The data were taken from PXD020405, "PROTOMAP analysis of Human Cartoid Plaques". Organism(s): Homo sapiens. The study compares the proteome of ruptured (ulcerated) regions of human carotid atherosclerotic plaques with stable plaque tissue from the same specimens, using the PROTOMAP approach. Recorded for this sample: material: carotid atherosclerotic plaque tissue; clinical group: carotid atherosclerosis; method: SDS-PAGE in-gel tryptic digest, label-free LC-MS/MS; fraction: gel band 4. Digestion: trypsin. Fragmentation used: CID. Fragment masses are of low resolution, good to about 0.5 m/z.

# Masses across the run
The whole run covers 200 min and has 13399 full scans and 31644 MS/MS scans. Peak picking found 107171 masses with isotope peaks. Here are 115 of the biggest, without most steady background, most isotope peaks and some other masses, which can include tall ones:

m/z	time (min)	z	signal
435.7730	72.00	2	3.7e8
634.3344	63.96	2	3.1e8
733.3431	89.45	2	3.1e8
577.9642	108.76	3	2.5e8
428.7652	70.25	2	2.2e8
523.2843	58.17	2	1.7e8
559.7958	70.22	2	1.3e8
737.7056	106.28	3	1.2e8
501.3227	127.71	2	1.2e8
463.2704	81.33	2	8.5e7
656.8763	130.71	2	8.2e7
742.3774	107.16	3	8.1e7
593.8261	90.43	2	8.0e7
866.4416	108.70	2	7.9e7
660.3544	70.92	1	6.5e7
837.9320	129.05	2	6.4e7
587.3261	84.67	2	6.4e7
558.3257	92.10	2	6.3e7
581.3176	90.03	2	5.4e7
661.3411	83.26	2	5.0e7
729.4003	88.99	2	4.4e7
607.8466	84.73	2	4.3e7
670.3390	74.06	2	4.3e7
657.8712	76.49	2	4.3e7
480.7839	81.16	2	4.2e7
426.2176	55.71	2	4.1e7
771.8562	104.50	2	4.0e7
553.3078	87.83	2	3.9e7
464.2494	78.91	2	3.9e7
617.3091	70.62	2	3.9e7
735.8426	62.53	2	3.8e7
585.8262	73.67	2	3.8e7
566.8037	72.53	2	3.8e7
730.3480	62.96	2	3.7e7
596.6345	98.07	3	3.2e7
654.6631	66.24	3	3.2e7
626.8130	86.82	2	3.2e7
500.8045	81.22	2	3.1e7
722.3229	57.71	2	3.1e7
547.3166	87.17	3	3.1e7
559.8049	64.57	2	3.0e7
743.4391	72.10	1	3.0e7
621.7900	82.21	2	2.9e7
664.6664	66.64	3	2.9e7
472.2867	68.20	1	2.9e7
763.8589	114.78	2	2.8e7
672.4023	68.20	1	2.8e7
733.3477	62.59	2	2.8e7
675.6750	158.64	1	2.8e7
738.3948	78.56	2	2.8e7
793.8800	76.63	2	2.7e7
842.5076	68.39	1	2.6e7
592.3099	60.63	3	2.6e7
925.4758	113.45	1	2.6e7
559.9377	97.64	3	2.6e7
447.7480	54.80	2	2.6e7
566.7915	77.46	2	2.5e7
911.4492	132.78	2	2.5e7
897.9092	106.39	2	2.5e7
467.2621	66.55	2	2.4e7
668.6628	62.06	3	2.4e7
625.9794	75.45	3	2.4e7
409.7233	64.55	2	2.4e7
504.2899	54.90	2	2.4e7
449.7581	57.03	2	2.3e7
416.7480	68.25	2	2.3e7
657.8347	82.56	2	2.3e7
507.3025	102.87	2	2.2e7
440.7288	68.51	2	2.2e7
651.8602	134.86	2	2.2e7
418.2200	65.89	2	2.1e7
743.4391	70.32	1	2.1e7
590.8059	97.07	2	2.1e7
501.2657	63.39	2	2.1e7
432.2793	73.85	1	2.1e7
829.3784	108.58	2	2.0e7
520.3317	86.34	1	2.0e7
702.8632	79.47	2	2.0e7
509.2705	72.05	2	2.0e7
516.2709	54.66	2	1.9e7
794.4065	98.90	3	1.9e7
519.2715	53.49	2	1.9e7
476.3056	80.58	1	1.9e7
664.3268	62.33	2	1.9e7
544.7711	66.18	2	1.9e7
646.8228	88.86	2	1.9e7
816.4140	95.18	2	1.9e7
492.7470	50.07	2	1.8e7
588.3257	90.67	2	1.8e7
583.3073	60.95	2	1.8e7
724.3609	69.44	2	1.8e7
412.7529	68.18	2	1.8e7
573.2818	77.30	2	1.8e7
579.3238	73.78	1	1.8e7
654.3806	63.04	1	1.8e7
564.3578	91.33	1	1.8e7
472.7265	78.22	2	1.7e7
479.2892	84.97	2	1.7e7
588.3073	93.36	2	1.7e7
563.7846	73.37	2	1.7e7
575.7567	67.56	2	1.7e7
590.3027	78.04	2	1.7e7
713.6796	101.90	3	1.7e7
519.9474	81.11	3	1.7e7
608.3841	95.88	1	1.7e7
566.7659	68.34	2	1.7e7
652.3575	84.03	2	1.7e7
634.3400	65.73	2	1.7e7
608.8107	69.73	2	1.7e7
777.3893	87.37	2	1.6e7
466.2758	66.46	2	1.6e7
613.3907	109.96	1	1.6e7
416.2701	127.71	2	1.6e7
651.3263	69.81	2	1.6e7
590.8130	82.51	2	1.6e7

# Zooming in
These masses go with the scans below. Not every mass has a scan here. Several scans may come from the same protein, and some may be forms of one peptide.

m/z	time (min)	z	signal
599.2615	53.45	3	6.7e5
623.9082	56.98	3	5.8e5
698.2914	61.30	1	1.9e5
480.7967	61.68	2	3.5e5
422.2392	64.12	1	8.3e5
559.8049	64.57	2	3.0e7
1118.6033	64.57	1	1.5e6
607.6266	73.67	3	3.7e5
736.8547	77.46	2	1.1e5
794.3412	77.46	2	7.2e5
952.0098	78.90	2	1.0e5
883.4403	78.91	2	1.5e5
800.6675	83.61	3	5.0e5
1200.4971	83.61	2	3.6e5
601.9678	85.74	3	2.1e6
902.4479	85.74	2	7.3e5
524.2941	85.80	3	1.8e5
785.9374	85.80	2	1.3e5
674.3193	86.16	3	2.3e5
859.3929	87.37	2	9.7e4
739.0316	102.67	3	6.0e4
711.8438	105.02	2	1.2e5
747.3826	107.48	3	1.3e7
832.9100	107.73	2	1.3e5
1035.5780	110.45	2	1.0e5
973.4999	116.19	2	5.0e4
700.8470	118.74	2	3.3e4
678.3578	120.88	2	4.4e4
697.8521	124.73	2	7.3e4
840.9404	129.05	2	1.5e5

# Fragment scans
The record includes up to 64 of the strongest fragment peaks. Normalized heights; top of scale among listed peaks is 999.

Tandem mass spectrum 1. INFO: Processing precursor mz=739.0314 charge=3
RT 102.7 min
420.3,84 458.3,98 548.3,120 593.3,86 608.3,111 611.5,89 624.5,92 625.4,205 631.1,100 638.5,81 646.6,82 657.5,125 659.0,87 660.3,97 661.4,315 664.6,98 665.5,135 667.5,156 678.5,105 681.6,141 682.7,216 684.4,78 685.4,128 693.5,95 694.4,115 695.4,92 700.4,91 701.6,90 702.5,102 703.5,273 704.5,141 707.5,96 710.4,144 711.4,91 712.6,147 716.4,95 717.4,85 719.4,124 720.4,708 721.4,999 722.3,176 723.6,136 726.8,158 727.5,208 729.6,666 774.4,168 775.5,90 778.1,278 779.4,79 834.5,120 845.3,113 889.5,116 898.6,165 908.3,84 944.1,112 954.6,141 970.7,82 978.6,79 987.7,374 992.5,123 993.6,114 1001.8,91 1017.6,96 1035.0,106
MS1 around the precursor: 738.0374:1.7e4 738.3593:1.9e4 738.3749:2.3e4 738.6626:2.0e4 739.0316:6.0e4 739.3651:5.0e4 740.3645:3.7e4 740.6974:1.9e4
What each peak is:
m/z 420.3: y4
m/z 548.3: y5
m/z 661.4: y6
m/z 774.4: y7
m/z 1017.6: y9
m/z 944.1: y16++
m/z 987.7: y17++
m/z 657.5: b11++
m/z 721.4: b12++
m/z 778.1: b13++
m/z 834.5: b14++
m/z 898.6: b15++
m/z 970.7: b17++
m/z 1035.0: b18++
m/z 978.6: y17-H2O++
m/z 775.5: y7 iso1
Rank 1: LQSGTHC[Propionamide]LWTDQLLQGSEK (confidence 55%)

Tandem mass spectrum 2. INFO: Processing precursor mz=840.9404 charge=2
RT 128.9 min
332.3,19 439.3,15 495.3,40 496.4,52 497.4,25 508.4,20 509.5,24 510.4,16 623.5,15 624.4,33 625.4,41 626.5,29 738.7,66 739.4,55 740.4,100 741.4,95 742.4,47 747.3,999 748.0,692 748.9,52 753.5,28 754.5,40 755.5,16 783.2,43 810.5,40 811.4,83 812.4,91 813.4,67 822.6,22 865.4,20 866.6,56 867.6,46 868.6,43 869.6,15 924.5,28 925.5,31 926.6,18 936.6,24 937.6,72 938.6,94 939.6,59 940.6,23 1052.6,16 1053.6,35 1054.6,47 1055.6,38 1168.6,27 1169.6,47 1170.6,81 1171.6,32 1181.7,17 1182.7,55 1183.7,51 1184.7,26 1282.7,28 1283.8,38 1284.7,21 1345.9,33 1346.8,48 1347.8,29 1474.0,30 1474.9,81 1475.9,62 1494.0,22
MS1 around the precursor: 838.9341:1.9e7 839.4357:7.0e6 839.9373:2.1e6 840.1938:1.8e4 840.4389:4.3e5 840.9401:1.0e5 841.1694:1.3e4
What each peak is:
m/z 748.0: y13++
m/z 812.4: y14++
m/z 439.3: b4
m/z 496.4: b5
m/z 625.4: b6
m/z 754.5: b7
m/z 936.6: a9
m/z 755.5: b7 iso1
Rank 1: GKPRGEEIPTQKPDQ at M+1 (confidence 98%)

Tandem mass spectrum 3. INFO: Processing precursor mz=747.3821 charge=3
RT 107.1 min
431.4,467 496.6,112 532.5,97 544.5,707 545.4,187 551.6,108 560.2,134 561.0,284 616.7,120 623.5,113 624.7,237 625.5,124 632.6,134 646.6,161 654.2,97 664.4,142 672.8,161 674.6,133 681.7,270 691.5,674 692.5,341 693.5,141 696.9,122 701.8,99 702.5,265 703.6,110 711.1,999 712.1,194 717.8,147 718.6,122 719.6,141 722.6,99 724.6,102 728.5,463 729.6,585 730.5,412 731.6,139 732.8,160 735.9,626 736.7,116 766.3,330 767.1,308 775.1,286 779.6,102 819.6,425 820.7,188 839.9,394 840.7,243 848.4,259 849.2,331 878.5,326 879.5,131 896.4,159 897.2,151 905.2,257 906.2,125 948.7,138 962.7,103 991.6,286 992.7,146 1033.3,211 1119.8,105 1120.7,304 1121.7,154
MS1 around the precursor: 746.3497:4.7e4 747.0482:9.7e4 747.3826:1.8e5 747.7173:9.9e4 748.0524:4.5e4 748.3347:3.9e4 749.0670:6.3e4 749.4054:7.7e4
What each peak is:
m/z 632.6: y5
m/z 719.6: y6
m/z 849.2: y14++
m/z 431.4: b4
m/z 544.5: b5
m/z 681.7: b12++
m/z 561.0: y9++ or b10++
m/z 1120.7: y9 or b10
m/z 545.4: b5 iso1
Rank 1: K[Methyl]NSSIIGDYKQIC[Carbamidomethyl]SQLSER (confidence 80%)

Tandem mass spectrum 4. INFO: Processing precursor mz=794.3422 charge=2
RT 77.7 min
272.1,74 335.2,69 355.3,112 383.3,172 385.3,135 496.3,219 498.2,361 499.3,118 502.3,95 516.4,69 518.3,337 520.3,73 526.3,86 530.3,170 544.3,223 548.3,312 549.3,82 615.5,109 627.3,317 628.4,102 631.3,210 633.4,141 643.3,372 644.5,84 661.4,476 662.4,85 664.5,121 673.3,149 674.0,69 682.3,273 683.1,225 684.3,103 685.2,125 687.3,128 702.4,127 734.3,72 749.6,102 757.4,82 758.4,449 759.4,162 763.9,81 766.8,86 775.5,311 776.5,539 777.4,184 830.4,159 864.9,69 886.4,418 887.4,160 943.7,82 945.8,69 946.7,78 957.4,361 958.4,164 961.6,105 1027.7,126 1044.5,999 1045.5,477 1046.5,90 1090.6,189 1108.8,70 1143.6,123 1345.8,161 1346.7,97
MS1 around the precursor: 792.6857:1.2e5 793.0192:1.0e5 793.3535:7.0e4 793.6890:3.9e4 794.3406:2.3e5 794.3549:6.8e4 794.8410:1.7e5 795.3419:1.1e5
What each peak is:
m/z 335.2: y2
m/z 498.2: y3
m/z 627.3: y4
m/z 758.4: y5
m/z 886.4: y6
m/z 957.4: y7
m/z 1044.5: y8
m/z 1143.6: y9
m/z 673.3: y11++
m/z 544.3: b5
m/z 631.3: b6
m/z 702.4: b7
m/z 830.4: b8
m/z 961.6: b9
m/z 1090.6: b10
m/z 526.3: b5-H2O
m/z 516.4: a5
m/z 499.3: y3 iso1
m/z 628.4: y4 iso1
m/z 759.4: y5 iso1
m/z 887.4: y6 iso1
m/z 958.4: y7 iso1
m/z 1045.5: y8 iso1
Rank 1: LESDVSAQMEYC[Carbamidomethyl]R (confidence 99%)

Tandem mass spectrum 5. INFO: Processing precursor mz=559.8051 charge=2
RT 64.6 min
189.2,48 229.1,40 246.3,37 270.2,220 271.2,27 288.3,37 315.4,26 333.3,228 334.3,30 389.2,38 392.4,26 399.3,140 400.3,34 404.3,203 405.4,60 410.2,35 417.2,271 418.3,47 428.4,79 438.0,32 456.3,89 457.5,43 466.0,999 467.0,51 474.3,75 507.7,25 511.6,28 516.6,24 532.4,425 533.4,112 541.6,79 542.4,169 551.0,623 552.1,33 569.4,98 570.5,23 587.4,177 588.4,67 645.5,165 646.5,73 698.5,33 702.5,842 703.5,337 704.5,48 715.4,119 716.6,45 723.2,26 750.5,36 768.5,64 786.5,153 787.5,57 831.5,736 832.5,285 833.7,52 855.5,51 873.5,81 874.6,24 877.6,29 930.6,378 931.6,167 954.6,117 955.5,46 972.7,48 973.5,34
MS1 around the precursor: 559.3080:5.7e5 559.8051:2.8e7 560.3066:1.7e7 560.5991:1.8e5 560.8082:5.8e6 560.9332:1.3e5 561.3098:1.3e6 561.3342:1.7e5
What each peak is:
m/z 246.3: y2
m/z 333.3: y3
m/z 404.3: y4
m/z 532.4: y5
m/z 645.5: y6
m/z 702.5: y7
m/z 831.5: y8
m/z 930.6: y9
m/z 466.0: y9++
m/z 189.2: b2
m/z 288.3: b3
m/z 417.2: b4
m/z 474.3: b5
m/z 587.4: b6
m/z 715.4: b7
m/z 786.5: b8
m/z 873.5: b9
m/z 270.2: b3-H2O
m/z 399.3: b4-H2O
m/z 456.3: b5-H2O
m/z 569.4: b6-H2O
m/z 698.5: b7-NH3
m/z 768.5: b8-H2O
m/z 855.5: b9-H2O
m/z 954.6: b10-H2O
m/z 389.2: a4
m/z 551.0: parent-H2O++
m/z 405.4: y4 iso1
m/z 418.3: b4 iso1
m/z 533.4: y5 iso1
m/z 570.5: b6-H2O iso1
m/z 588.4: b6 iso1
m/z 646.5: y6 iso1
m/z 703.5: y7 iso1
m/z 716.6: b7 iso1
m/z 787.5: b8 iso1
m/z 832.5: y8 iso1
m/z 874.6: b9 iso1
m/z 931.6: y9 iso1
Rank 1: STVEGIQASVK (confidence 99%)

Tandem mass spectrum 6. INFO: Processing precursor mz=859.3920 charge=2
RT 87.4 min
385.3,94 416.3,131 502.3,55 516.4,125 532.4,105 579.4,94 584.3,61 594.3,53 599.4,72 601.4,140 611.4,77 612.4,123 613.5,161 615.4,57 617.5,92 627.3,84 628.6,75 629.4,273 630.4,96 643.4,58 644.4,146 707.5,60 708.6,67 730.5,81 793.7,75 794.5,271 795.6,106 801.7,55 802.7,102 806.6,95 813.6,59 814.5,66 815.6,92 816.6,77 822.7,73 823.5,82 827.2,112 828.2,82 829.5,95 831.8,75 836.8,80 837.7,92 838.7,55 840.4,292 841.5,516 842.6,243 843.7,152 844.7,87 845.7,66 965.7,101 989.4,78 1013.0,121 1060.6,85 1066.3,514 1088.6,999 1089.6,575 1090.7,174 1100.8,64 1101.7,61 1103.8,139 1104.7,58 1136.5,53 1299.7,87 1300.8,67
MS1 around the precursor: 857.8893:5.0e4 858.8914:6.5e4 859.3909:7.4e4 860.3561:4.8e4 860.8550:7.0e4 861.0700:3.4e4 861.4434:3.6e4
What each peak is:
m/z 516.4: y4
m/z 617.5: y5
m/z 730.5: y6
m/z 1103.8: y9
m/z 802.7: y13++
m/z 615.4: b5
m/z 1299.7: b11
m/z 599.4: y5-H2O
m/z 1104.7: y9 iso1
m/z 1300.8: b11 iso1
Rank 1: NPC[Carbamidomethyl]QDPYILTPEN[Deamidated]R (confidence 45%)

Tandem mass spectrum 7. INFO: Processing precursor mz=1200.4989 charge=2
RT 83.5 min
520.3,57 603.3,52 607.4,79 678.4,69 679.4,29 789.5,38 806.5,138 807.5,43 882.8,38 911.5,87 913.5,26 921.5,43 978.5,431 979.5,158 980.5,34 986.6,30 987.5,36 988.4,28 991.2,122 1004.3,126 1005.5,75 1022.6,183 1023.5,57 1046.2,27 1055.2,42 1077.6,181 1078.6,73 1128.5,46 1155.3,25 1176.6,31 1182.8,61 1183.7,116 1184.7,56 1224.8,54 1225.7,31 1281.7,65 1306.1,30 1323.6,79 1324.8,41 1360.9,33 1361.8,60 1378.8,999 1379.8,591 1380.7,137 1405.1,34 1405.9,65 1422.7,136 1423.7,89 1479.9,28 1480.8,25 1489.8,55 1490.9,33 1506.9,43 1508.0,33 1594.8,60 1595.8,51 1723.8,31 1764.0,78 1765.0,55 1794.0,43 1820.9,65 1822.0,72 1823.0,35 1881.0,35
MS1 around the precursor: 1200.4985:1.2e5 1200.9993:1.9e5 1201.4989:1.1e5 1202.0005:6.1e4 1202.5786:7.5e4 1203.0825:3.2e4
What each peak is:
m/z 520.3: y4
m/z 607.4: y5
m/z 678.4: y6
m/z 806.5: y7
m/z 921.5: y8
m/z 978.5: y9
m/z 1077.6: y10
m/z 1224.8: y11
m/z 1281.7: y12
m/z 1378.8: y13
m/z 1506.9: y14
m/z 1764.0: y16
m/z 1820.9: y17
m/z 991.2: y18++
m/z 1055.2: y19++
m/z 1022.6: b9
m/z 1176.6: b11
m/z 1323.6: b12
m/z 1422.7: b13
m/z 1479.9: b14
m/z 1594.8: b15
m/z 1794.0: b17
m/z 1881.0: b18
m/z 789.5: y7-NH3
m/z 1360.9: y13-H2O
m/z 1489.8: y14-NH3
m/z 679.4: y6 iso1
m/z 807.5: y7 iso1
m/z 979.5: y9 iso1
m/z 1023.5: b9 iso1
m/z 1078.6: y10 iso1
m/z 1225.7: y11 iso1
m/z 1324.8: b12 iso1
m/z 1379.8: y13 iso1
m/z 1423.7: b13 iso1
m/z 1480.8: b14 iso1
m/z 1490.9: y14-NH3 iso1
m/z 1508.0: y14 iso1
m/z 1595.8: b15 iso1
m/z 1765.0: y16 iso1
m/z 1822.0: y17 iso1
Rank 1: GSFQC[Carbamidomethyl]GPC[Carbamidomethyl]QPGFVGDQASGC[Carbamidomethyl]QR (confidence 99%)

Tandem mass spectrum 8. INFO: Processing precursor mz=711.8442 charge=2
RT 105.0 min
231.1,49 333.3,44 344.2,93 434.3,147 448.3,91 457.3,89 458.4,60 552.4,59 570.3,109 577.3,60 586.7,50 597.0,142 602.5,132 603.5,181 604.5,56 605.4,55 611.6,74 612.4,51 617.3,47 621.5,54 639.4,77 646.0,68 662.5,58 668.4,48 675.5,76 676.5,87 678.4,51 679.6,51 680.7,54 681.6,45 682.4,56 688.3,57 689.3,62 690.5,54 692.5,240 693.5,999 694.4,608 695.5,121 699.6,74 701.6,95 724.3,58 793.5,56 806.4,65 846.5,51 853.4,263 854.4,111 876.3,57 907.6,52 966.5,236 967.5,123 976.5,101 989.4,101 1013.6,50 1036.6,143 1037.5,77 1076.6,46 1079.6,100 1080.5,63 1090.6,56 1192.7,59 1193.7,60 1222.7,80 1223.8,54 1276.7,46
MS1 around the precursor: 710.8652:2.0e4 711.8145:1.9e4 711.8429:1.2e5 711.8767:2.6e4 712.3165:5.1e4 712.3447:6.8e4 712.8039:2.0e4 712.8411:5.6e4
What each peak is:
m/z 333.3: y2
m/z 448.3: y3
m/z 577.3: y4
m/z 724.3: y5
m/z 853.4: y6
m/z 966.5: y7
m/z 1079.6: y8
m/z 1192.7: y9
m/z 597.0: y9++
m/z 231.1: b2
m/z 344.2: b3
m/z 457.3: b4
m/z 570.3: b5
m/z 699.6: b6
m/z 846.5: b7
m/z 1090.6: b9
m/z 1276.7: b10
m/z 552.4: b5-H2O
m/z 854.4: y6 iso1
m/z 967.5: y7 iso1
m/z 1080.5: y8 iso1
Rank 1: TELLIEM[Oxidation]EDWK (confidence 99%)

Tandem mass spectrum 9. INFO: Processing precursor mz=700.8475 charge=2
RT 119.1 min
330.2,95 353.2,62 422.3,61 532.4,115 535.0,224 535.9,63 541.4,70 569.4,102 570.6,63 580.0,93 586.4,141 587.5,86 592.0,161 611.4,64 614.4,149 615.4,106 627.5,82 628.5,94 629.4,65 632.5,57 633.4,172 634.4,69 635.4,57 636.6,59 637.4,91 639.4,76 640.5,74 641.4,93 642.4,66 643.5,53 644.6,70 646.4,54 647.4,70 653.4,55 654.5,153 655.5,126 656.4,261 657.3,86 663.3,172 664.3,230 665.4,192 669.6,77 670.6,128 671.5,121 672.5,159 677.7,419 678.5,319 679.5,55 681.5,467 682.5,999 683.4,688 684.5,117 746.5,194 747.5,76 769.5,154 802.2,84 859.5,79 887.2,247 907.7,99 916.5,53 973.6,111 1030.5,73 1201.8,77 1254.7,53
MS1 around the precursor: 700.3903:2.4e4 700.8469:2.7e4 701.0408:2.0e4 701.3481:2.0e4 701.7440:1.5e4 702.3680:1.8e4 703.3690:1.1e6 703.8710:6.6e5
What each peak is:
m/z 422.3: y3
m/z 569.4: y4
m/z 656.4: y5
m/z 769.5: y6
m/z 916.5: y7
m/z 1030.5: y8
m/z 580.0: y9++
m/z 636.6: y10++
m/z 632.5: b5
m/z 353.2: b3-H2O
m/z 614.4: b5-H2O
m/z 657.3: y5 iso1
Rank 1: ELQNFLSM[Oxidation]FQK (confidence 90%)

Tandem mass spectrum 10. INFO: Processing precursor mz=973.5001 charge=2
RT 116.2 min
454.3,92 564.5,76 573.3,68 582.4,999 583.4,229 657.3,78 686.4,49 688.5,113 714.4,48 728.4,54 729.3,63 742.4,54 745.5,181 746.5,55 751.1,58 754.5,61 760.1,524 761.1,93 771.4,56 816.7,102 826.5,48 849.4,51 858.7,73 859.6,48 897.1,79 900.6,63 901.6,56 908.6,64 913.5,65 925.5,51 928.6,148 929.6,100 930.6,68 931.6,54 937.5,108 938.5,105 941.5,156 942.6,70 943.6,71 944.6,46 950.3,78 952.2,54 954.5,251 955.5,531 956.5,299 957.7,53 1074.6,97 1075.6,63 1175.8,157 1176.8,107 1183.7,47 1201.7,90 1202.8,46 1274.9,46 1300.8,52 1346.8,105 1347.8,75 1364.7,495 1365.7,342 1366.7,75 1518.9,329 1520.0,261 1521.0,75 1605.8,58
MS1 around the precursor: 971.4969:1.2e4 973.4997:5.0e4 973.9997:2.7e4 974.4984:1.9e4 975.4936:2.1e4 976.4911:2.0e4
What each peak is:
m/z 582.4: y5
m/z 745.5: y6
m/z 858.7: y7
m/z 1074.6: y9
m/z 1175.8: y10
m/z 1274.9: y11
m/z 1518.9: y13
m/z 760.1: y13++
m/z 816.7: y14++
m/z 771.4: b7
m/z 1201.7: b11
m/z 1364.7: b12
m/z 564.5: y5-H2O
m/z 754.5: b7-NH3
m/z 941.5: b9-H2O
m/z 1183.7: b11-H2O
m/z 1346.8: b12-H2O
m/z 583.4: y5 iso1
m/z 746.5: y6 iso1
m/z 859.6: y7 iso1
m/z 1075.6: y9 iso1
m/z 1176.8: y10 iso1
m/z 1202.8: b11 iso1
m/z 1365.7: b12 iso1
m/z 1520.0: y13 iso1
Rank 1: AQDLPM[Oxidation]VTSELYPPQLK (confidence 99%)

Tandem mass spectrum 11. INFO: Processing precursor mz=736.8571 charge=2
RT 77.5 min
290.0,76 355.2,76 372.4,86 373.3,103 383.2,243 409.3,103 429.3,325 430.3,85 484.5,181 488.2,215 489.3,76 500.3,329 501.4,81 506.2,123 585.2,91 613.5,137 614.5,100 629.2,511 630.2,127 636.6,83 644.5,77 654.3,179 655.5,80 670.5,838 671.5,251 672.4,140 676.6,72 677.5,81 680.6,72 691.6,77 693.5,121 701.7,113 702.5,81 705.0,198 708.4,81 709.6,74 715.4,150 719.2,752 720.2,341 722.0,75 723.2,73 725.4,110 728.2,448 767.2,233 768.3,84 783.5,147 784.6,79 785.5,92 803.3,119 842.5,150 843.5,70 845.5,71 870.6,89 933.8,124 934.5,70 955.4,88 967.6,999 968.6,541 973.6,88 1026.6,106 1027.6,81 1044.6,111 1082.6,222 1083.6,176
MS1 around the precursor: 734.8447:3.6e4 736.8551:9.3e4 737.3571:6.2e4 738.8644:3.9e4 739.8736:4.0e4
What each peak is:
m/z 372.4: y4
m/z 429.3: y5
m/z 500.3: y6
m/z 613.5: y7
m/z 670.5: y8
m/z 783.5: y9
m/z 870.6: y10
m/z 967.6: y11
m/z 484.5: y11++
m/z 1082.6: y12
m/z 629.2: y13++
m/z 506.2: b4
m/z 803.3: b7
m/z 973.6: b9
m/z 1044.6: b10
m/z 488.2: b4-H2O
m/z 785.5: b7-H2O
m/z 955.4: b9-H2O
m/z 728.2: parent-H2O++
m/z 430.3: y5 iso1
m/z 489.3: b4-H2O iso1
m/z 501.4: y6 iso1
m/z 671.5: y8 iso1
m/z 784.6: y9 iso1
m/z 968.6: y11 iso1
m/z 1083.6: y12 iso1
Rank 1: ESC[Propionamide]DPSLGLAGPGAK (confidence 75%)

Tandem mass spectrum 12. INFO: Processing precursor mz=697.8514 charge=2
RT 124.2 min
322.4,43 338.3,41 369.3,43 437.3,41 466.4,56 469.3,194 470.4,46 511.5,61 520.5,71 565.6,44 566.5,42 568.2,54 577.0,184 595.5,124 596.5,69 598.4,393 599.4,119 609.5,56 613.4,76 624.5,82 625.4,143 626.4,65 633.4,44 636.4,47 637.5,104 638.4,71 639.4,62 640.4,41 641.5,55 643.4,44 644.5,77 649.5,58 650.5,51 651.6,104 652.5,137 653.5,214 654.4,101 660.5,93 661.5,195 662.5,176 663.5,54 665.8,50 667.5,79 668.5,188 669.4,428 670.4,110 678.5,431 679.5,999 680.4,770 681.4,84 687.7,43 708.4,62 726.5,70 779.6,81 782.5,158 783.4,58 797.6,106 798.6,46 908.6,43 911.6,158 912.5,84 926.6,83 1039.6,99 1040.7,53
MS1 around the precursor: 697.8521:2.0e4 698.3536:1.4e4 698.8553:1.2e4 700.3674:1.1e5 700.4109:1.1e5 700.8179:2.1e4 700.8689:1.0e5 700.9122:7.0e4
What each peak is:
m/z 322.4: y2
m/z 469.3: y3
m/z 598.4: y4
m/z 669.4: y5
m/z 782.5: y6
m/z 911.6: y7
m/z 1039.6: y8
m/z 520.5: y8++
m/z 577.0: y9++
m/z 633.4: y10++
m/z 613.4: b5
m/z 726.5: b6
m/z 797.6: b7
m/z 926.6: b8
m/z 624.5: y10-H2O++
m/z 338.3: b3-H2O
m/z 466.4: b4-H2O
m/z 595.5: b5-H2O
m/z 708.4: b6-H2O
m/z 779.6: b7-H2O
m/z 908.6: b8-H2O
m/z 470.4: y3 iso1
m/z 599.4: y4 iso1
m/z 670.4: y5 iso1
m/z 783.4: y6 iso1
m/z 798.6: b7 iso1
m/z 912.5: y7 iso1
m/z 1040.7: y8 iso1
Rank 1: ELLQELAEFM[Oxidation]R (confidence 99%)

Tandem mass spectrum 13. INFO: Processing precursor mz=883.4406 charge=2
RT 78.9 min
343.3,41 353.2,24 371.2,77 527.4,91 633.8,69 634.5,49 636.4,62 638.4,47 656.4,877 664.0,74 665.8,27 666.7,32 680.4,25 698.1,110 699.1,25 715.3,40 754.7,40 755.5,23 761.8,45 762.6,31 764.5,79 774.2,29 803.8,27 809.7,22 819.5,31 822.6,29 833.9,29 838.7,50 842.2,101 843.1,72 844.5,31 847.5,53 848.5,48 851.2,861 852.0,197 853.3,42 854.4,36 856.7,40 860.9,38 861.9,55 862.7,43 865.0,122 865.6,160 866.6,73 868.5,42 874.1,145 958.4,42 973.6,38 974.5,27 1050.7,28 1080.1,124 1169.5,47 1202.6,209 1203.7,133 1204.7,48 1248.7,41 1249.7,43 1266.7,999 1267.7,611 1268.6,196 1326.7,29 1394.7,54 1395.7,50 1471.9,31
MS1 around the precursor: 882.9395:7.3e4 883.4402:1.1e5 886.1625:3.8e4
What each peak is:
m/z 715.3: y5
m/z 844.5: y6
m/z 973.6: y7
m/z 1169.5: y9
m/z 1266.7: y10
m/z 633.8: y10++
m/z 1394.7: y11
m/z 698.1: y11++
m/z 371.2: b4
m/z 1050.7: b10
m/z 1471.9: b13
m/z 1248.7: y10-H2O
m/z 353.2: b4-H2O
m/z 343.3: a4
m/z 874.1: parent-H2O++
m/z 974.5: y7 iso1
m/z 1267.7: y10 iso1
m/z 1395.7: y11 iso1
Rank 1: GTVIKPPVEEYEEM[Oxidation]K at M+1 (confidence 99%)

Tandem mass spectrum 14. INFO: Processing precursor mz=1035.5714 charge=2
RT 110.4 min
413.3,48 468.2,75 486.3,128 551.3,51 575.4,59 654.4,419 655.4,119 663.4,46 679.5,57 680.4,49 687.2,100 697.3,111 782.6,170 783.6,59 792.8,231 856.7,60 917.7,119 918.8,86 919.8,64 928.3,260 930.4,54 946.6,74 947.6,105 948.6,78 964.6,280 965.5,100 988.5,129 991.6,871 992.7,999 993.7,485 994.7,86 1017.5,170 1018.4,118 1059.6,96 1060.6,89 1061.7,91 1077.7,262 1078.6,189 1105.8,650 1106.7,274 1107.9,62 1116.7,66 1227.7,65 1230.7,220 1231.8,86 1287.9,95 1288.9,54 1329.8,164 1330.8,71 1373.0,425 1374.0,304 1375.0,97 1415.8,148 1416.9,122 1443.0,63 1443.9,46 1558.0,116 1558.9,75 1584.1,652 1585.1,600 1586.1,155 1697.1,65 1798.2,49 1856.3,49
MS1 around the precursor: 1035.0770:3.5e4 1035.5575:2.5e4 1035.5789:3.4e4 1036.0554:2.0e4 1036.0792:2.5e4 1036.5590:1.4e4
What each peak is:
m/z 654.4: y6
m/z 782.6: y7
m/z 992.7: y9
m/z 1105.8: y10
m/z 1373.0: y13
m/z 687.2: y13++
m/z 1584.1: y15
m/z 792.8: y15++
m/z 856.7: y16++
m/z 697.3: b7
m/z 964.6: b10
m/z 1077.7: b11
m/z 1287.9: b13
m/z 1415.8: b14
m/z 1697.1: b17
m/z 1798.2: b18
m/z 468.2: b5-H2O
m/z 679.5: b7-H2O
m/z 946.6: b10-H2O
m/z 947.6: b10-NH3
m/z 1059.6: b11-H2O
m/z 486.3: b5 or y4
m/z 655.4: y6 iso1
m/z 783.6: y7 iso1
m/z 948.6: b10-NH3 iso1
m/z 965.5: b10 iso1
m/z 993.7: y9 iso1
m/z 1078.6: b11 iso1
m/z 1106.7: y10 iso1
m/z 1288.9: b13 iso1
m/z 1374.0: y13 iso1
m/z 1416.9: b14 iso1
m/z 1585.1: y15 iso1
Rank 1: AGQTQPNPGILPIQPALTPR at M+1 (confidence 80%)

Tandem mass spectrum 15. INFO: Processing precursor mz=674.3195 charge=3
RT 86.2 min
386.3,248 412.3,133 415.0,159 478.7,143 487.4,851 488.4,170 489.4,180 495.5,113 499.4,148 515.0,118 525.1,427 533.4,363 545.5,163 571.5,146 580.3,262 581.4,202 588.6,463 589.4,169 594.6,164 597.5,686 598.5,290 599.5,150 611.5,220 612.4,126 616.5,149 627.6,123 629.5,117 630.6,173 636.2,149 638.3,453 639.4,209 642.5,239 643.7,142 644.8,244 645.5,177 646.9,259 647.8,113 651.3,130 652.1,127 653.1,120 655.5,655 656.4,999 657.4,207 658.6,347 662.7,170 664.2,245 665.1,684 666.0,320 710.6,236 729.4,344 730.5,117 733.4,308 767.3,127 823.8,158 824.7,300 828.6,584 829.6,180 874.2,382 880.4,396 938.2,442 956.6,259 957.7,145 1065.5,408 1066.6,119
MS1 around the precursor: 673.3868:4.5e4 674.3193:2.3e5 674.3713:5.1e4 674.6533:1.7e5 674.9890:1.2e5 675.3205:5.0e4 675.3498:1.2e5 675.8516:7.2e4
What each peak is:
m/z 489.4: y4
m/z 733.4: y6
m/z 880.4: y7
m/z 1065.5: y9
m/z 533.4: y9++
m/z 597.5: y10++
m/z 646.9: y11++
m/z 729.4: b6
m/z 828.6: b7
m/z 415.0: b7++
m/z 956.6: b8
m/z 571.5: b10++
m/z 824.7: b14++
m/z 874.2: b15++
m/z 938.2: b16++
m/z 730.5: b6 iso1
m/z 829.6: b7 iso1
m/z 957.7: b8 iso1
m/z 1066.6: y9 iso1
Rank 1: MHLLYAVQGQM[Oxidation]DEDVQK (confidence 99%)

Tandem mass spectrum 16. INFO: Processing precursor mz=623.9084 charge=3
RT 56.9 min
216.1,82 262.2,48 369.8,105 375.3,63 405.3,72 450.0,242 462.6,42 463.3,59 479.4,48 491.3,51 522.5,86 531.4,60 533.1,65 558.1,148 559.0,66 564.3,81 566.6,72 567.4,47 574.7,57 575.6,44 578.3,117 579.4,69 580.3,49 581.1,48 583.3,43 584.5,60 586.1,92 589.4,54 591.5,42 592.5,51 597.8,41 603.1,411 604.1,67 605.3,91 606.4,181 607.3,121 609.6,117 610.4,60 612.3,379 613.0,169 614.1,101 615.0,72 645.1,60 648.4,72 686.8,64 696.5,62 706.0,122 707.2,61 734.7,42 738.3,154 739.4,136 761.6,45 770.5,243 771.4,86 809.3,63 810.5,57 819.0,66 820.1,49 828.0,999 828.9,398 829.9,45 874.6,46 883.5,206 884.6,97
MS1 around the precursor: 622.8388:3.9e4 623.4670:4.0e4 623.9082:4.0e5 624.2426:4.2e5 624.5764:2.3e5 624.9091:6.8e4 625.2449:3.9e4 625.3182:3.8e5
What each peak is:
m/z 578.3: y4
m/z 738.3: y5
m/z 369.8: y5++
m/z 809.3: y6
m/z 491.3: y8++
m/z 648.4: y10++
m/z 706.0: y11++
m/z 770.5: y12++
m/z 828.0: y13++
m/z 586.1: y14+++
m/z 216.1: b2
m/z 522.5: b9-H2O++
Rank 1: NTDEDKWGDAC[Carbamidomethyl]D[Methyl]NC[Carbamidomethyl]R (confidence 45%); NTDEDKWGDAC[Carbamidomethyl]DNC[Carbamidomethyl]R[Methyl] (confidence 40%)

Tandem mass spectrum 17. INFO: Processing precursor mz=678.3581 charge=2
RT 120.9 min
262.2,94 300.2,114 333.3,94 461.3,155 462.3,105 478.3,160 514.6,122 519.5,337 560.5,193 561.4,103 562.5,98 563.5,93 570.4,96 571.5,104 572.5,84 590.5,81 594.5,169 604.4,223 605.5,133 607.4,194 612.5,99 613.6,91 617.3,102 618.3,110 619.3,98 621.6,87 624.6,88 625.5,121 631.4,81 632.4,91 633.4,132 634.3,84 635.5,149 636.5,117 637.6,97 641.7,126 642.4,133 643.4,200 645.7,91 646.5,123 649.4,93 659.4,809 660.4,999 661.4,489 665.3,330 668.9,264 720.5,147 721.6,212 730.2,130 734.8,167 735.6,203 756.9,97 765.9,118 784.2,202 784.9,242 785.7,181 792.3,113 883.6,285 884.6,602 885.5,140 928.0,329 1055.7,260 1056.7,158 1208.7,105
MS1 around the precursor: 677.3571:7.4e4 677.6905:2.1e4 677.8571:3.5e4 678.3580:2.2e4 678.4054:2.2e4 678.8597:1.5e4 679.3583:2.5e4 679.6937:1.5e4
What each peak is:
m/z 478.3: y4
m/z 607.4: y5
m/z 720.5: y6
m/z 883.6: y7
m/z 1055.7: y9
m/z 621.6: y10++
m/z 300.2: b2
m/z 635.5: b5
m/z 1208.7: b10
m/z 519.5: y9-H2O++
m/z 617.3: b5-H2O
m/z 668.9: parent-H2O++
m/z 1056.7: y9 iso1
Rank 1: IWTAYLEAIM[Oxidation]K at M+1 (confidence 99%)

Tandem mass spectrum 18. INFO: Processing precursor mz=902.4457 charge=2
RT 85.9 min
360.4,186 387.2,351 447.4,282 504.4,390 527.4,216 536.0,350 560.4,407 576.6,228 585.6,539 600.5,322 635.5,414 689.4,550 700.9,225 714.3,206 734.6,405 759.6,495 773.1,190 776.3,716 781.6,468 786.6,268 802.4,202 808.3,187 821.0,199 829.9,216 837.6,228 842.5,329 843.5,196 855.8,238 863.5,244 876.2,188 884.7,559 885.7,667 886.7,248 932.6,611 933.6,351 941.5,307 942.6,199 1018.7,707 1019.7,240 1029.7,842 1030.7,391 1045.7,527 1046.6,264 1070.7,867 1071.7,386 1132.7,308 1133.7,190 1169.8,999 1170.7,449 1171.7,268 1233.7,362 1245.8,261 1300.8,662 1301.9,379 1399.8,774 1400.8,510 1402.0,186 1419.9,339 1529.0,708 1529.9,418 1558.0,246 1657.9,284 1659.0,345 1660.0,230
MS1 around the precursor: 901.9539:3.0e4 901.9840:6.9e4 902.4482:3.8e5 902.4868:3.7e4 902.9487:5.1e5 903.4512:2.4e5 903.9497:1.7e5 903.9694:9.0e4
What each peak is:
m/z 504.4: y4
m/z 635.5: y5
m/z 734.6: y6
m/z 863.5: y7
m/z 600.5: b6
m/z 842.5: b8
m/z 941.5: b9
m/z 1070.7: b10
m/z 536.0: b10++
m/z 1169.8: b11
m/z 585.6: b11++
m/z 1300.8: b12
m/z 1399.8: b13
m/z 1529.0: b14
m/z 1657.9: b15
m/z 829.9: b15++
m/z 843.5: b8 iso1
m/z 942.6: b9 iso1
m/z 1071.7: b10 iso1
m/z 1170.7: b11 iso1
m/z 1301.9: b12 iso1
m/z 1400.8: b13 iso1
m/z 1529.9: b14 iso1
m/z 1659.0: b15 iso1
Rank 1: RGSIGENQVEVMVEEK (confidence 99%)

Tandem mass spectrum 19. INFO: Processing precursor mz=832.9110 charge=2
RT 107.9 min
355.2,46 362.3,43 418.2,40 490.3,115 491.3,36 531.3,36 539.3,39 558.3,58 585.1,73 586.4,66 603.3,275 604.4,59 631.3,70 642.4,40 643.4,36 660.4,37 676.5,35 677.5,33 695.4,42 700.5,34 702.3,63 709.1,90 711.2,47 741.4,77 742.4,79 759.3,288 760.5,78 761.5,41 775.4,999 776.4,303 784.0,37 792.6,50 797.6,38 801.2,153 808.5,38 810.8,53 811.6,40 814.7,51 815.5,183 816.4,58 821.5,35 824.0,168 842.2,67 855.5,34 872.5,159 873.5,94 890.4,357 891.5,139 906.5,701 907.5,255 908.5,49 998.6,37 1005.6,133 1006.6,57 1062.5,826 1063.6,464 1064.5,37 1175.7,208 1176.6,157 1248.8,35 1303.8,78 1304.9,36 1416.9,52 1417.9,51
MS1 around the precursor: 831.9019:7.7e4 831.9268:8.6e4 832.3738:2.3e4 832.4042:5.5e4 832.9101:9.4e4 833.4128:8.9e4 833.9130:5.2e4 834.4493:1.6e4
What each peak is:
m/z 418.2: y3
m/z 531.3: y4
m/z 775.4: y6
m/z 906.5: y7
m/z 1005.6: y8
m/z 1062.5: y9
m/z 1175.7: y10
m/z 1303.8: y11
m/z 1416.9: y12
m/z 709.1: y12++
m/z 362.3: b3
m/z 490.3: b4
m/z 603.3: b5
m/z 660.4: b6
m/z 759.3: b7
m/z 890.4: b8
m/z 642.4: b6-H2O
m/z 741.4: b7-H2O
m/z 742.4: b7-NH3
m/z 872.5: b8-H2O
m/z 824.0: parent-H2O++
m/z 491.3: b4 iso1
m/z 604.4: b5 iso1
m/z 760.5: b7 iso1
m/z 776.4: y6 iso1
m/z 891.5: b8 iso1
m/z 907.5: y7 iso1
m/z 1006.6: y8 iso1
m/z 1063.6: y9 iso1
m/z 1176.6: y10 iso1
m/z 1304.9: y11 iso1
m/z 1417.9: y12 iso1
Rank 1: TM[Oxidation]LQIGVMPM[Oxidation]LNER (confidence 99%)

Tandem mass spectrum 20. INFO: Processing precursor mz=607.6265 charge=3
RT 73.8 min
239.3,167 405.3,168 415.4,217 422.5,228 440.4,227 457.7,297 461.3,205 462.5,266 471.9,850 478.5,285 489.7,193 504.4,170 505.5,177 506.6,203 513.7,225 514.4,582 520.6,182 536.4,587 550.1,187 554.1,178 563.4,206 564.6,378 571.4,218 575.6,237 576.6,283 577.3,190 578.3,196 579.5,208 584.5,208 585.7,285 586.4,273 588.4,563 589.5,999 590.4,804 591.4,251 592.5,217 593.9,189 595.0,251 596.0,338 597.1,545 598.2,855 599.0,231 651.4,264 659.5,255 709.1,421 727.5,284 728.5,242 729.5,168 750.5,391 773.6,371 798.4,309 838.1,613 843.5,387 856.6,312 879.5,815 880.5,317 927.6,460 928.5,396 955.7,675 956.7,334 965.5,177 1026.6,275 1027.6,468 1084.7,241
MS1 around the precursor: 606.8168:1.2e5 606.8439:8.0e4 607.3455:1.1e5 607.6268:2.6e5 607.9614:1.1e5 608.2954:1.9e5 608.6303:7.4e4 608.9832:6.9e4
Compared with scan 18, this peptide measures about 16.98 Da heavier. Shared peaks include that scan's b10++ and y4. Moved by the same mass, divided by the ion's charge: scan 18's b15++ to 838.1.
What each peak is:
m/z 405.3: y3
m/z 504.4: y4
m/z 651.4: y5
m/z 750.5: y6
m/z 879.5: y7
m/z 440.4: y7++
m/z 489.7: y8++
m/z 554.1: y9++
m/z 843.5: b8
m/z 422.5: b8++
m/z 471.9: b9++
m/z 536.4: b10++
m/z 659.5: b12++
m/z 709.1: b13++
m/z 773.6: b14++
m/z 838.1: b15++
m/z 880.5: y7 iso1
Rank 1: RGSIGEN[Deamidated]QVEVM[Oxidation]VEEK (confidence 65%); RGSIGENQ[Deamidated]VEVM[Oxidation]VEEK (confidence 25%)

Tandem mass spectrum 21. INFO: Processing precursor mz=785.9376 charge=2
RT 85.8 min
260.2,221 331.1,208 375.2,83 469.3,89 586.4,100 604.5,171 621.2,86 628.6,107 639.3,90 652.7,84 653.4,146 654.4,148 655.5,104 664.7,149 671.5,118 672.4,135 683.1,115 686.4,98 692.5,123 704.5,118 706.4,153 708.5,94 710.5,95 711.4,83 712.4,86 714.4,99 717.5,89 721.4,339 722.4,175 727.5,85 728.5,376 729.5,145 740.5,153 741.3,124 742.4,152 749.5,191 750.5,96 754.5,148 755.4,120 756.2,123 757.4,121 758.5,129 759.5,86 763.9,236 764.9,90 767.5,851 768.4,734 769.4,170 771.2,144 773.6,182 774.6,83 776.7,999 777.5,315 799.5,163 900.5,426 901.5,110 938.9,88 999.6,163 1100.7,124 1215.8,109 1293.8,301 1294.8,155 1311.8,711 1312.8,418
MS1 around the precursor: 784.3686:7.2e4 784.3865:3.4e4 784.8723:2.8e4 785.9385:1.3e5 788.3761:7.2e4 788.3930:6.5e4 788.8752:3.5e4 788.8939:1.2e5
What each peak is:
m/z 260.2: y2
m/z 375.2: y3
m/z 728.5: y6
m/z 799.5: y7
m/z 900.5: y8
m/z 999.6: y9
m/z 1100.7: y10
m/z 1215.8: y11
m/z 721.4: y13++
m/z 671.5: b6
m/z 1311.8: b12
m/z 710.5: y6-H2O
m/z 653.4: b6-H2O
m/z 754.5: b7-H2O
m/z 1293.8: b12-H2O
m/z 776.7: parent-H2O++
m/z 729.5: y6 iso1
m/z 901.5: y8 iso1
m/z 1294.8: b12-H2O iso1
m/z 1312.8: b12 iso1
Rank 1: ELLDTVTAPQKN[Deamidated]LK (confidence 99%)

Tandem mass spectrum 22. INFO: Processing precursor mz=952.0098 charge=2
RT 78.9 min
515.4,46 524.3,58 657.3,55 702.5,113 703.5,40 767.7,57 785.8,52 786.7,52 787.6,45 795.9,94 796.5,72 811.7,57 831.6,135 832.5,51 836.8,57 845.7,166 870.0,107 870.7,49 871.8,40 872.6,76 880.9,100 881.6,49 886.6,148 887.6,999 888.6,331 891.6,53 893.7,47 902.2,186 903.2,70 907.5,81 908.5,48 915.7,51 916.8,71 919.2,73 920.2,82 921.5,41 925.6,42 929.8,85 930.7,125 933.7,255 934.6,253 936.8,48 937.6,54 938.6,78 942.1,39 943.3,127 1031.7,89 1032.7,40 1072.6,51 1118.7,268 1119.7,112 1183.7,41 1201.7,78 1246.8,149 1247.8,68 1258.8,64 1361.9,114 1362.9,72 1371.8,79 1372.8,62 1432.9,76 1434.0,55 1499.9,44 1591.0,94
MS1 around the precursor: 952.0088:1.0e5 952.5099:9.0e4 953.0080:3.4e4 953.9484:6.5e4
Relative to scan 5, this peptide measures about 784.41 Da heavier. The peaks in common include scan 5's y7, y8 and y9. Shifted by that mass: that scan's b3 to 1072.6 (b12 here), b4 to 1201.7 (b13 here), b5 to 1258.8 (b14 here), b6 to 1371.8 (b15 here), b7 to 1499.9 (b16 here).
What each peak is:
m/z 702.5: y7
m/z 831.6: y8
m/z 930.7: y9
m/z 1031.7: y10
m/z 1118.7: y11
m/z 1246.8: y12
m/z 1361.9: y13
m/z 1432.9: y14
m/z 1591.0: y16
m/z 845.7: y17++
m/z 916.8: y19++
m/z 657.3: b8
m/z 872.6: b10
m/z 1072.6: b12
m/z 1201.7: b13
m/z 1258.8: b14
m/z 1371.8: b15
m/z 1499.9: b16
m/z 515.4: y5-NH3
m/z 524.3: b7-H2O
m/z 1183.7: b13-H2O
m/z 943.3: parent-H2O++
m/z 703.5: y7 iso1
m/z 832.5: y8 iso1
m/z 1032.7: y10 iso1
m/z 1119.7: y11 iso1
m/z 1247.8: y12 iso1
m/z 1362.9: y13 iso1
m/z 1372.8: b15 iso1
m/z 1434.0: y14 iso1
Rank 1: AAAVGTAN[Deamidated]KSTVEGIQASVK (confidence 99%)

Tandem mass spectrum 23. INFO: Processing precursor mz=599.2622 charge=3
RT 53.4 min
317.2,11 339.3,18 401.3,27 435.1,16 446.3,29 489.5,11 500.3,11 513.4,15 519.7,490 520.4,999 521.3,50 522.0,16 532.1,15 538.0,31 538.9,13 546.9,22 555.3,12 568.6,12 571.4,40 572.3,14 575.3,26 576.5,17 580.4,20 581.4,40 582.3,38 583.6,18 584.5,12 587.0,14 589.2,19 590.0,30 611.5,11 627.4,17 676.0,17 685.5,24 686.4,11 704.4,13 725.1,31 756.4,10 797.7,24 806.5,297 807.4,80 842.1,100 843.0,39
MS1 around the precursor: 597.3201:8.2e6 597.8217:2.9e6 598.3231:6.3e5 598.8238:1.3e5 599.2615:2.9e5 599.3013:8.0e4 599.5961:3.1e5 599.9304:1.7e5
What each peak is:
m/z 446.3: y4
m/z 575.3: y5
m/z 725.1: y12++
m/z 806.5: y13++
m/z 842.1: y14++
m/z 546.9: b9++
m/z 401.3: y7-H2O++
Rank 1: IAYQRN[Deamidated]DDDEEEAAR (confidence 60%); IAYQ[Deamidated]RNDDDEEEAAR (confidence 25%)

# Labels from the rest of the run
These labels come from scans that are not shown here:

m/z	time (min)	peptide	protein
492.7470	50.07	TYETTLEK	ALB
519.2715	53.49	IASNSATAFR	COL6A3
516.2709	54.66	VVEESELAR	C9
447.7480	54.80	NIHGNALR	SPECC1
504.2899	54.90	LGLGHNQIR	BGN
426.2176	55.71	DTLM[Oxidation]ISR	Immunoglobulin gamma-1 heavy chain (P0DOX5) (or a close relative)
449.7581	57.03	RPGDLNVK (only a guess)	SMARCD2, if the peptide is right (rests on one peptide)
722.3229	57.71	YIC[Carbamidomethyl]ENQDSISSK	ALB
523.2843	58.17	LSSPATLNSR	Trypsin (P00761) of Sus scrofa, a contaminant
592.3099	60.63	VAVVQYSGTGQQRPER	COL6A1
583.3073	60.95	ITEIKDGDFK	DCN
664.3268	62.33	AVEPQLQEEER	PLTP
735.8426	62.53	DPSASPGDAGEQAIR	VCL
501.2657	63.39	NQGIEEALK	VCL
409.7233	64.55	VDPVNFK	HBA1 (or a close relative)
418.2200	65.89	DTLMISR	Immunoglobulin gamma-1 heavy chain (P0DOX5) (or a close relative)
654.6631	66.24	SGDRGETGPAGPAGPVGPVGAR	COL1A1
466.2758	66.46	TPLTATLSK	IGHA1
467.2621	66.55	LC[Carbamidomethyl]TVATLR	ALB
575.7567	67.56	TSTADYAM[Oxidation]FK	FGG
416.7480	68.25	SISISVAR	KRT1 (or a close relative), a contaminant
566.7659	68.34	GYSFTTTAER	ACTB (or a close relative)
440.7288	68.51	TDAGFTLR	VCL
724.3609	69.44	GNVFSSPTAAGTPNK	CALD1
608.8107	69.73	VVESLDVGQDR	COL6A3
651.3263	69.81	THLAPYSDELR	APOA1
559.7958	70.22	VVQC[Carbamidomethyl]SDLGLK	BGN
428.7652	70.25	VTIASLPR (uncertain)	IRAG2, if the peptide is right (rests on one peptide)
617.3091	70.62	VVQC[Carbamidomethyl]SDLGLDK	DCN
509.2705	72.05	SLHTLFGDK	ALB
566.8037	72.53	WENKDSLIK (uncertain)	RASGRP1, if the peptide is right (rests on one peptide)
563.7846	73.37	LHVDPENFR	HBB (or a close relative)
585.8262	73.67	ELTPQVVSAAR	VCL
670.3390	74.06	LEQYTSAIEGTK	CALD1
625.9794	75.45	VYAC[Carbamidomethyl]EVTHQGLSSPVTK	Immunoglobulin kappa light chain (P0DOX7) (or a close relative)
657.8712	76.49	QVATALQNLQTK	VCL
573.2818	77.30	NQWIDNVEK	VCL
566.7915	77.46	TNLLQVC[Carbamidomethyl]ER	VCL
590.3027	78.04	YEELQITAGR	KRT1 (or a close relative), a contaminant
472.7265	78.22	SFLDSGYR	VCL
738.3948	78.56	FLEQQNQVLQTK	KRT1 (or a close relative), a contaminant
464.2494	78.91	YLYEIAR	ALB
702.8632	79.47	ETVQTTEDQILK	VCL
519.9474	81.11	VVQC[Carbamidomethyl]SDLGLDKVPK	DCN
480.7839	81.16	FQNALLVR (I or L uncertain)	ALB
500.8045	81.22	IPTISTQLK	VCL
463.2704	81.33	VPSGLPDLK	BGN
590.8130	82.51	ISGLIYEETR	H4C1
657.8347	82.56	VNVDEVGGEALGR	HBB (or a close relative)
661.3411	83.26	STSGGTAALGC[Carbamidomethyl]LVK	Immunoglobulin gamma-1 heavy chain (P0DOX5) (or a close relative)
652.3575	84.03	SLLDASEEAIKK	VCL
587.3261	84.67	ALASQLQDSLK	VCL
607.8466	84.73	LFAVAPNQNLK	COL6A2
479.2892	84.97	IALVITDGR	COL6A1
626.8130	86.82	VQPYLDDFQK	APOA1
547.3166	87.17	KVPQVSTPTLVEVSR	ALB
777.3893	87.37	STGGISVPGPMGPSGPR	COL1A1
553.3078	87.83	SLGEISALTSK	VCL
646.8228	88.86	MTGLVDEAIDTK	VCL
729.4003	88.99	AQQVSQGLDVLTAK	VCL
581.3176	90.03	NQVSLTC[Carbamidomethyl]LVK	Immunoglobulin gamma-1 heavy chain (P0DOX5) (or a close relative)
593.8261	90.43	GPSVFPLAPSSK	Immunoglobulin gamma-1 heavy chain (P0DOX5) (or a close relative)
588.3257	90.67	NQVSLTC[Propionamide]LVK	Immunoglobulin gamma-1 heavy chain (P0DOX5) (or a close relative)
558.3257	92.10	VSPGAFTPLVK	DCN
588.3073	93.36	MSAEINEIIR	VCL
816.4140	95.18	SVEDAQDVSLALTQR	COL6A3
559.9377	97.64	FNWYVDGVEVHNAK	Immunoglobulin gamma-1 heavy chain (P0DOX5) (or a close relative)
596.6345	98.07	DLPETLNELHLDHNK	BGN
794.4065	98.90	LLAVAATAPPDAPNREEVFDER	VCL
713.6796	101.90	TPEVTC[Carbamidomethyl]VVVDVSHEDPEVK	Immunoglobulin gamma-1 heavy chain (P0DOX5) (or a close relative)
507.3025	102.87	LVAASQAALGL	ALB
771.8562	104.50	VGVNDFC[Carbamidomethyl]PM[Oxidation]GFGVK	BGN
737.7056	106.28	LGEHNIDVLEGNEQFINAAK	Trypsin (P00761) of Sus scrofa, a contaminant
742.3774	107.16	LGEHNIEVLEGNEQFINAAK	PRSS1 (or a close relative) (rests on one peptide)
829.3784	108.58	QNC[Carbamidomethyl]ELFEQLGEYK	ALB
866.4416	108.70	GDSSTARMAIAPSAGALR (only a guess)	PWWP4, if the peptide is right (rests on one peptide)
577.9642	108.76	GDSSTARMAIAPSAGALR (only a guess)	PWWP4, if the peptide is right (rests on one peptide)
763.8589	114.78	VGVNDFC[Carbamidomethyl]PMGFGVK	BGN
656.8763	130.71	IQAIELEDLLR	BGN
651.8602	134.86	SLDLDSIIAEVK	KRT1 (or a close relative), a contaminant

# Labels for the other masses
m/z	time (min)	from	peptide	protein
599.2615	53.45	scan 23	IAYQRN[Deamidated]DDDEEEAAR (site uncertain)	CALD1
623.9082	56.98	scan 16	NTDEDKWGDAC[Carbamidomethyl]D[Methyl]NC[Carbamidomethyl]R (site uncertain)	COMP
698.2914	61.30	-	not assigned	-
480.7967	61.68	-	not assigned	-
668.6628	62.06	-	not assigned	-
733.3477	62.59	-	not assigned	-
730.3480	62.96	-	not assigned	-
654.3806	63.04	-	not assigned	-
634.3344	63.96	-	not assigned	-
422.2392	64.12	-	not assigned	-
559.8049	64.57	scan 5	STVEGIQASVK	VCL
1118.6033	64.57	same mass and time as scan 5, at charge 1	STVEGIQASVK	VCL
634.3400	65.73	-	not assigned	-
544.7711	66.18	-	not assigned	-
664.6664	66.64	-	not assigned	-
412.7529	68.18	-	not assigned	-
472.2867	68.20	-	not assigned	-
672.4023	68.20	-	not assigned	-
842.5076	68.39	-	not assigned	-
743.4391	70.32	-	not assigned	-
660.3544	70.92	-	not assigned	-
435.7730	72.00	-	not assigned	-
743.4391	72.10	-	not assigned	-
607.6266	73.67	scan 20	RGSIGEN[Deamidated]QVEVM[Oxidation]VEEK (site uncertain)	CALD1
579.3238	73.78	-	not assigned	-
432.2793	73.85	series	likely a PEG-type polymer or detergent, one of a series with steps of C2H4O	-
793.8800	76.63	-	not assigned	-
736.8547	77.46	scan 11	ESC[Propionamide]DPSLGLAGPGAK (uncertain)	TACC1, if the peptide is right
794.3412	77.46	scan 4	LESDVSAQMEYC[Carbamidomethyl]R	FGB
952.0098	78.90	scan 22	AAAVGTAN[Deamidated]KSTVEGIQASVK	VCL
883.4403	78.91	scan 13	GTVIKPPVEEYEEM[Oxidation]K at M+1	RAI14
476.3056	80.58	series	likely a PEG-type polymer or detergent, one of a series with steps of C2H4O	-
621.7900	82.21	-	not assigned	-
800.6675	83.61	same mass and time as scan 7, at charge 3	GSFQC[Carbamidomethyl]GPC[Carbamidomethyl]QPGFVGDQASGC[Carbamidomethyl]QR	COMP
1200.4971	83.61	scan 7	GSFQC[Carbamidomethyl]GPC[Carbamidomethyl]QPGFVGDQASGC[Carbamidomethyl]QR	COMP
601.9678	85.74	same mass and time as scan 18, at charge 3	RGSIGENQVEVMVEEK	CALD1
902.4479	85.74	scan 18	RGSIGENQVEVMVEEK	CALD1
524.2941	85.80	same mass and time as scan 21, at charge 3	ELLDTVTAPQKN[Deamidated]LK	SERPINF1
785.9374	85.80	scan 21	ELLDTVTAPQKN[Deamidated]LK	SERPINF1
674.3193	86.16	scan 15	MHLLYAVQGQM[Oxidation]DEDVQK	RAI14
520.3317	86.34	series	likely a PEG-type polymer or detergent, one of a series with steps of C2H4O	-
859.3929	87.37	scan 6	NPC[Carbamidomethyl]QDPYILTPEN[Deamidated]R (only a guess)	EFEMP1, if the peptide is right
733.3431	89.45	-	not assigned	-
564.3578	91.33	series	likely a PEG-type polymer or detergent, one of a series with steps of C2H4O	-
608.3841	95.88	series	likely a PEG-type polymer or detergent, one of a series with steps of C2H4O	-
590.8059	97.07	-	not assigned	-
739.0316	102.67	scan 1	LQSGTHC[Propionamide]LWTDQLLQGSEK (uncertain)	TIMP1, if the peptide is right
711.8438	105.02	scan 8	TELLIEM[Oxidation]EDWK	FGB
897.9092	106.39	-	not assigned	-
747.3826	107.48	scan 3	K[Methyl]NSSIIGDYKQIC[Carbamidomethyl]SQLSER (uncertain)	RABGAP1, if the peptide is right
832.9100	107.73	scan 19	TM[Oxidation]LQIGVMPM[Oxidation]LNER	PLTP
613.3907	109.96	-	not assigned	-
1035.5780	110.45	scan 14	AGQTQPNPGILPIQPALTPR at M+1 (uncertain)	AAK1, if the peptide is right
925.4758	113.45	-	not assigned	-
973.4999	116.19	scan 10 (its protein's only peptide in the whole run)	AQDLPM[Oxidation]VTSELYPPQLK	ESYT1 (rests on one peptide)
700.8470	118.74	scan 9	ELQNFLSM[Oxidation]FQK	WASHC5
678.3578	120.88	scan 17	IWTAYLEAIM[Oxidation]K at M+1	WASHC5
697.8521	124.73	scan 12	ELLQELAEFM[Oxidation]R	ARHGAP4
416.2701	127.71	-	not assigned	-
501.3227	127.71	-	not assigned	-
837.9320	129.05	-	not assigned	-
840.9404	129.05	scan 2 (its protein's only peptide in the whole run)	GKPRGEEIPTQKPDQ at M+1	PDE3A (rests on one peptide)
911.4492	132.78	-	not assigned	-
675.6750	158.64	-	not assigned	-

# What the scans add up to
- Scans 4 and 8: 2 peptides of Fibrinogen beta chain (FGB, P02675). These scans cover residues 212-224 and 338-348 of its 491 residues.
- Scans 5 and 22: 2 peptides of Vinculin (VCL, P18206). These scans cover residues 647-666 of its 1134 residues.
- Scans 7 and 16: 2 peptides of Cartilage oligomeric matrix protein (COMP, P49747). These scans cover residues 202-223 and 338-352 of its 757 residues.
- Scans 9 and 17: 2 peptides of WASH complex subunit 5 (WASHC5, Q12768). These scans cover residues 887-897 and 940-950 of its 1159 residues.
- Scans 13 and 15: 2 peptides of Ankycorbin (RAI14, Q9P0K7). These scans cover residues 566-580 and 948-964 of its 980 residues.
- Scans 18, 20 and 23: 2 peptides of Caldesmon (CALD1, Q05682). These scans cover residues 25-39 and 200-215 of its 793 residues.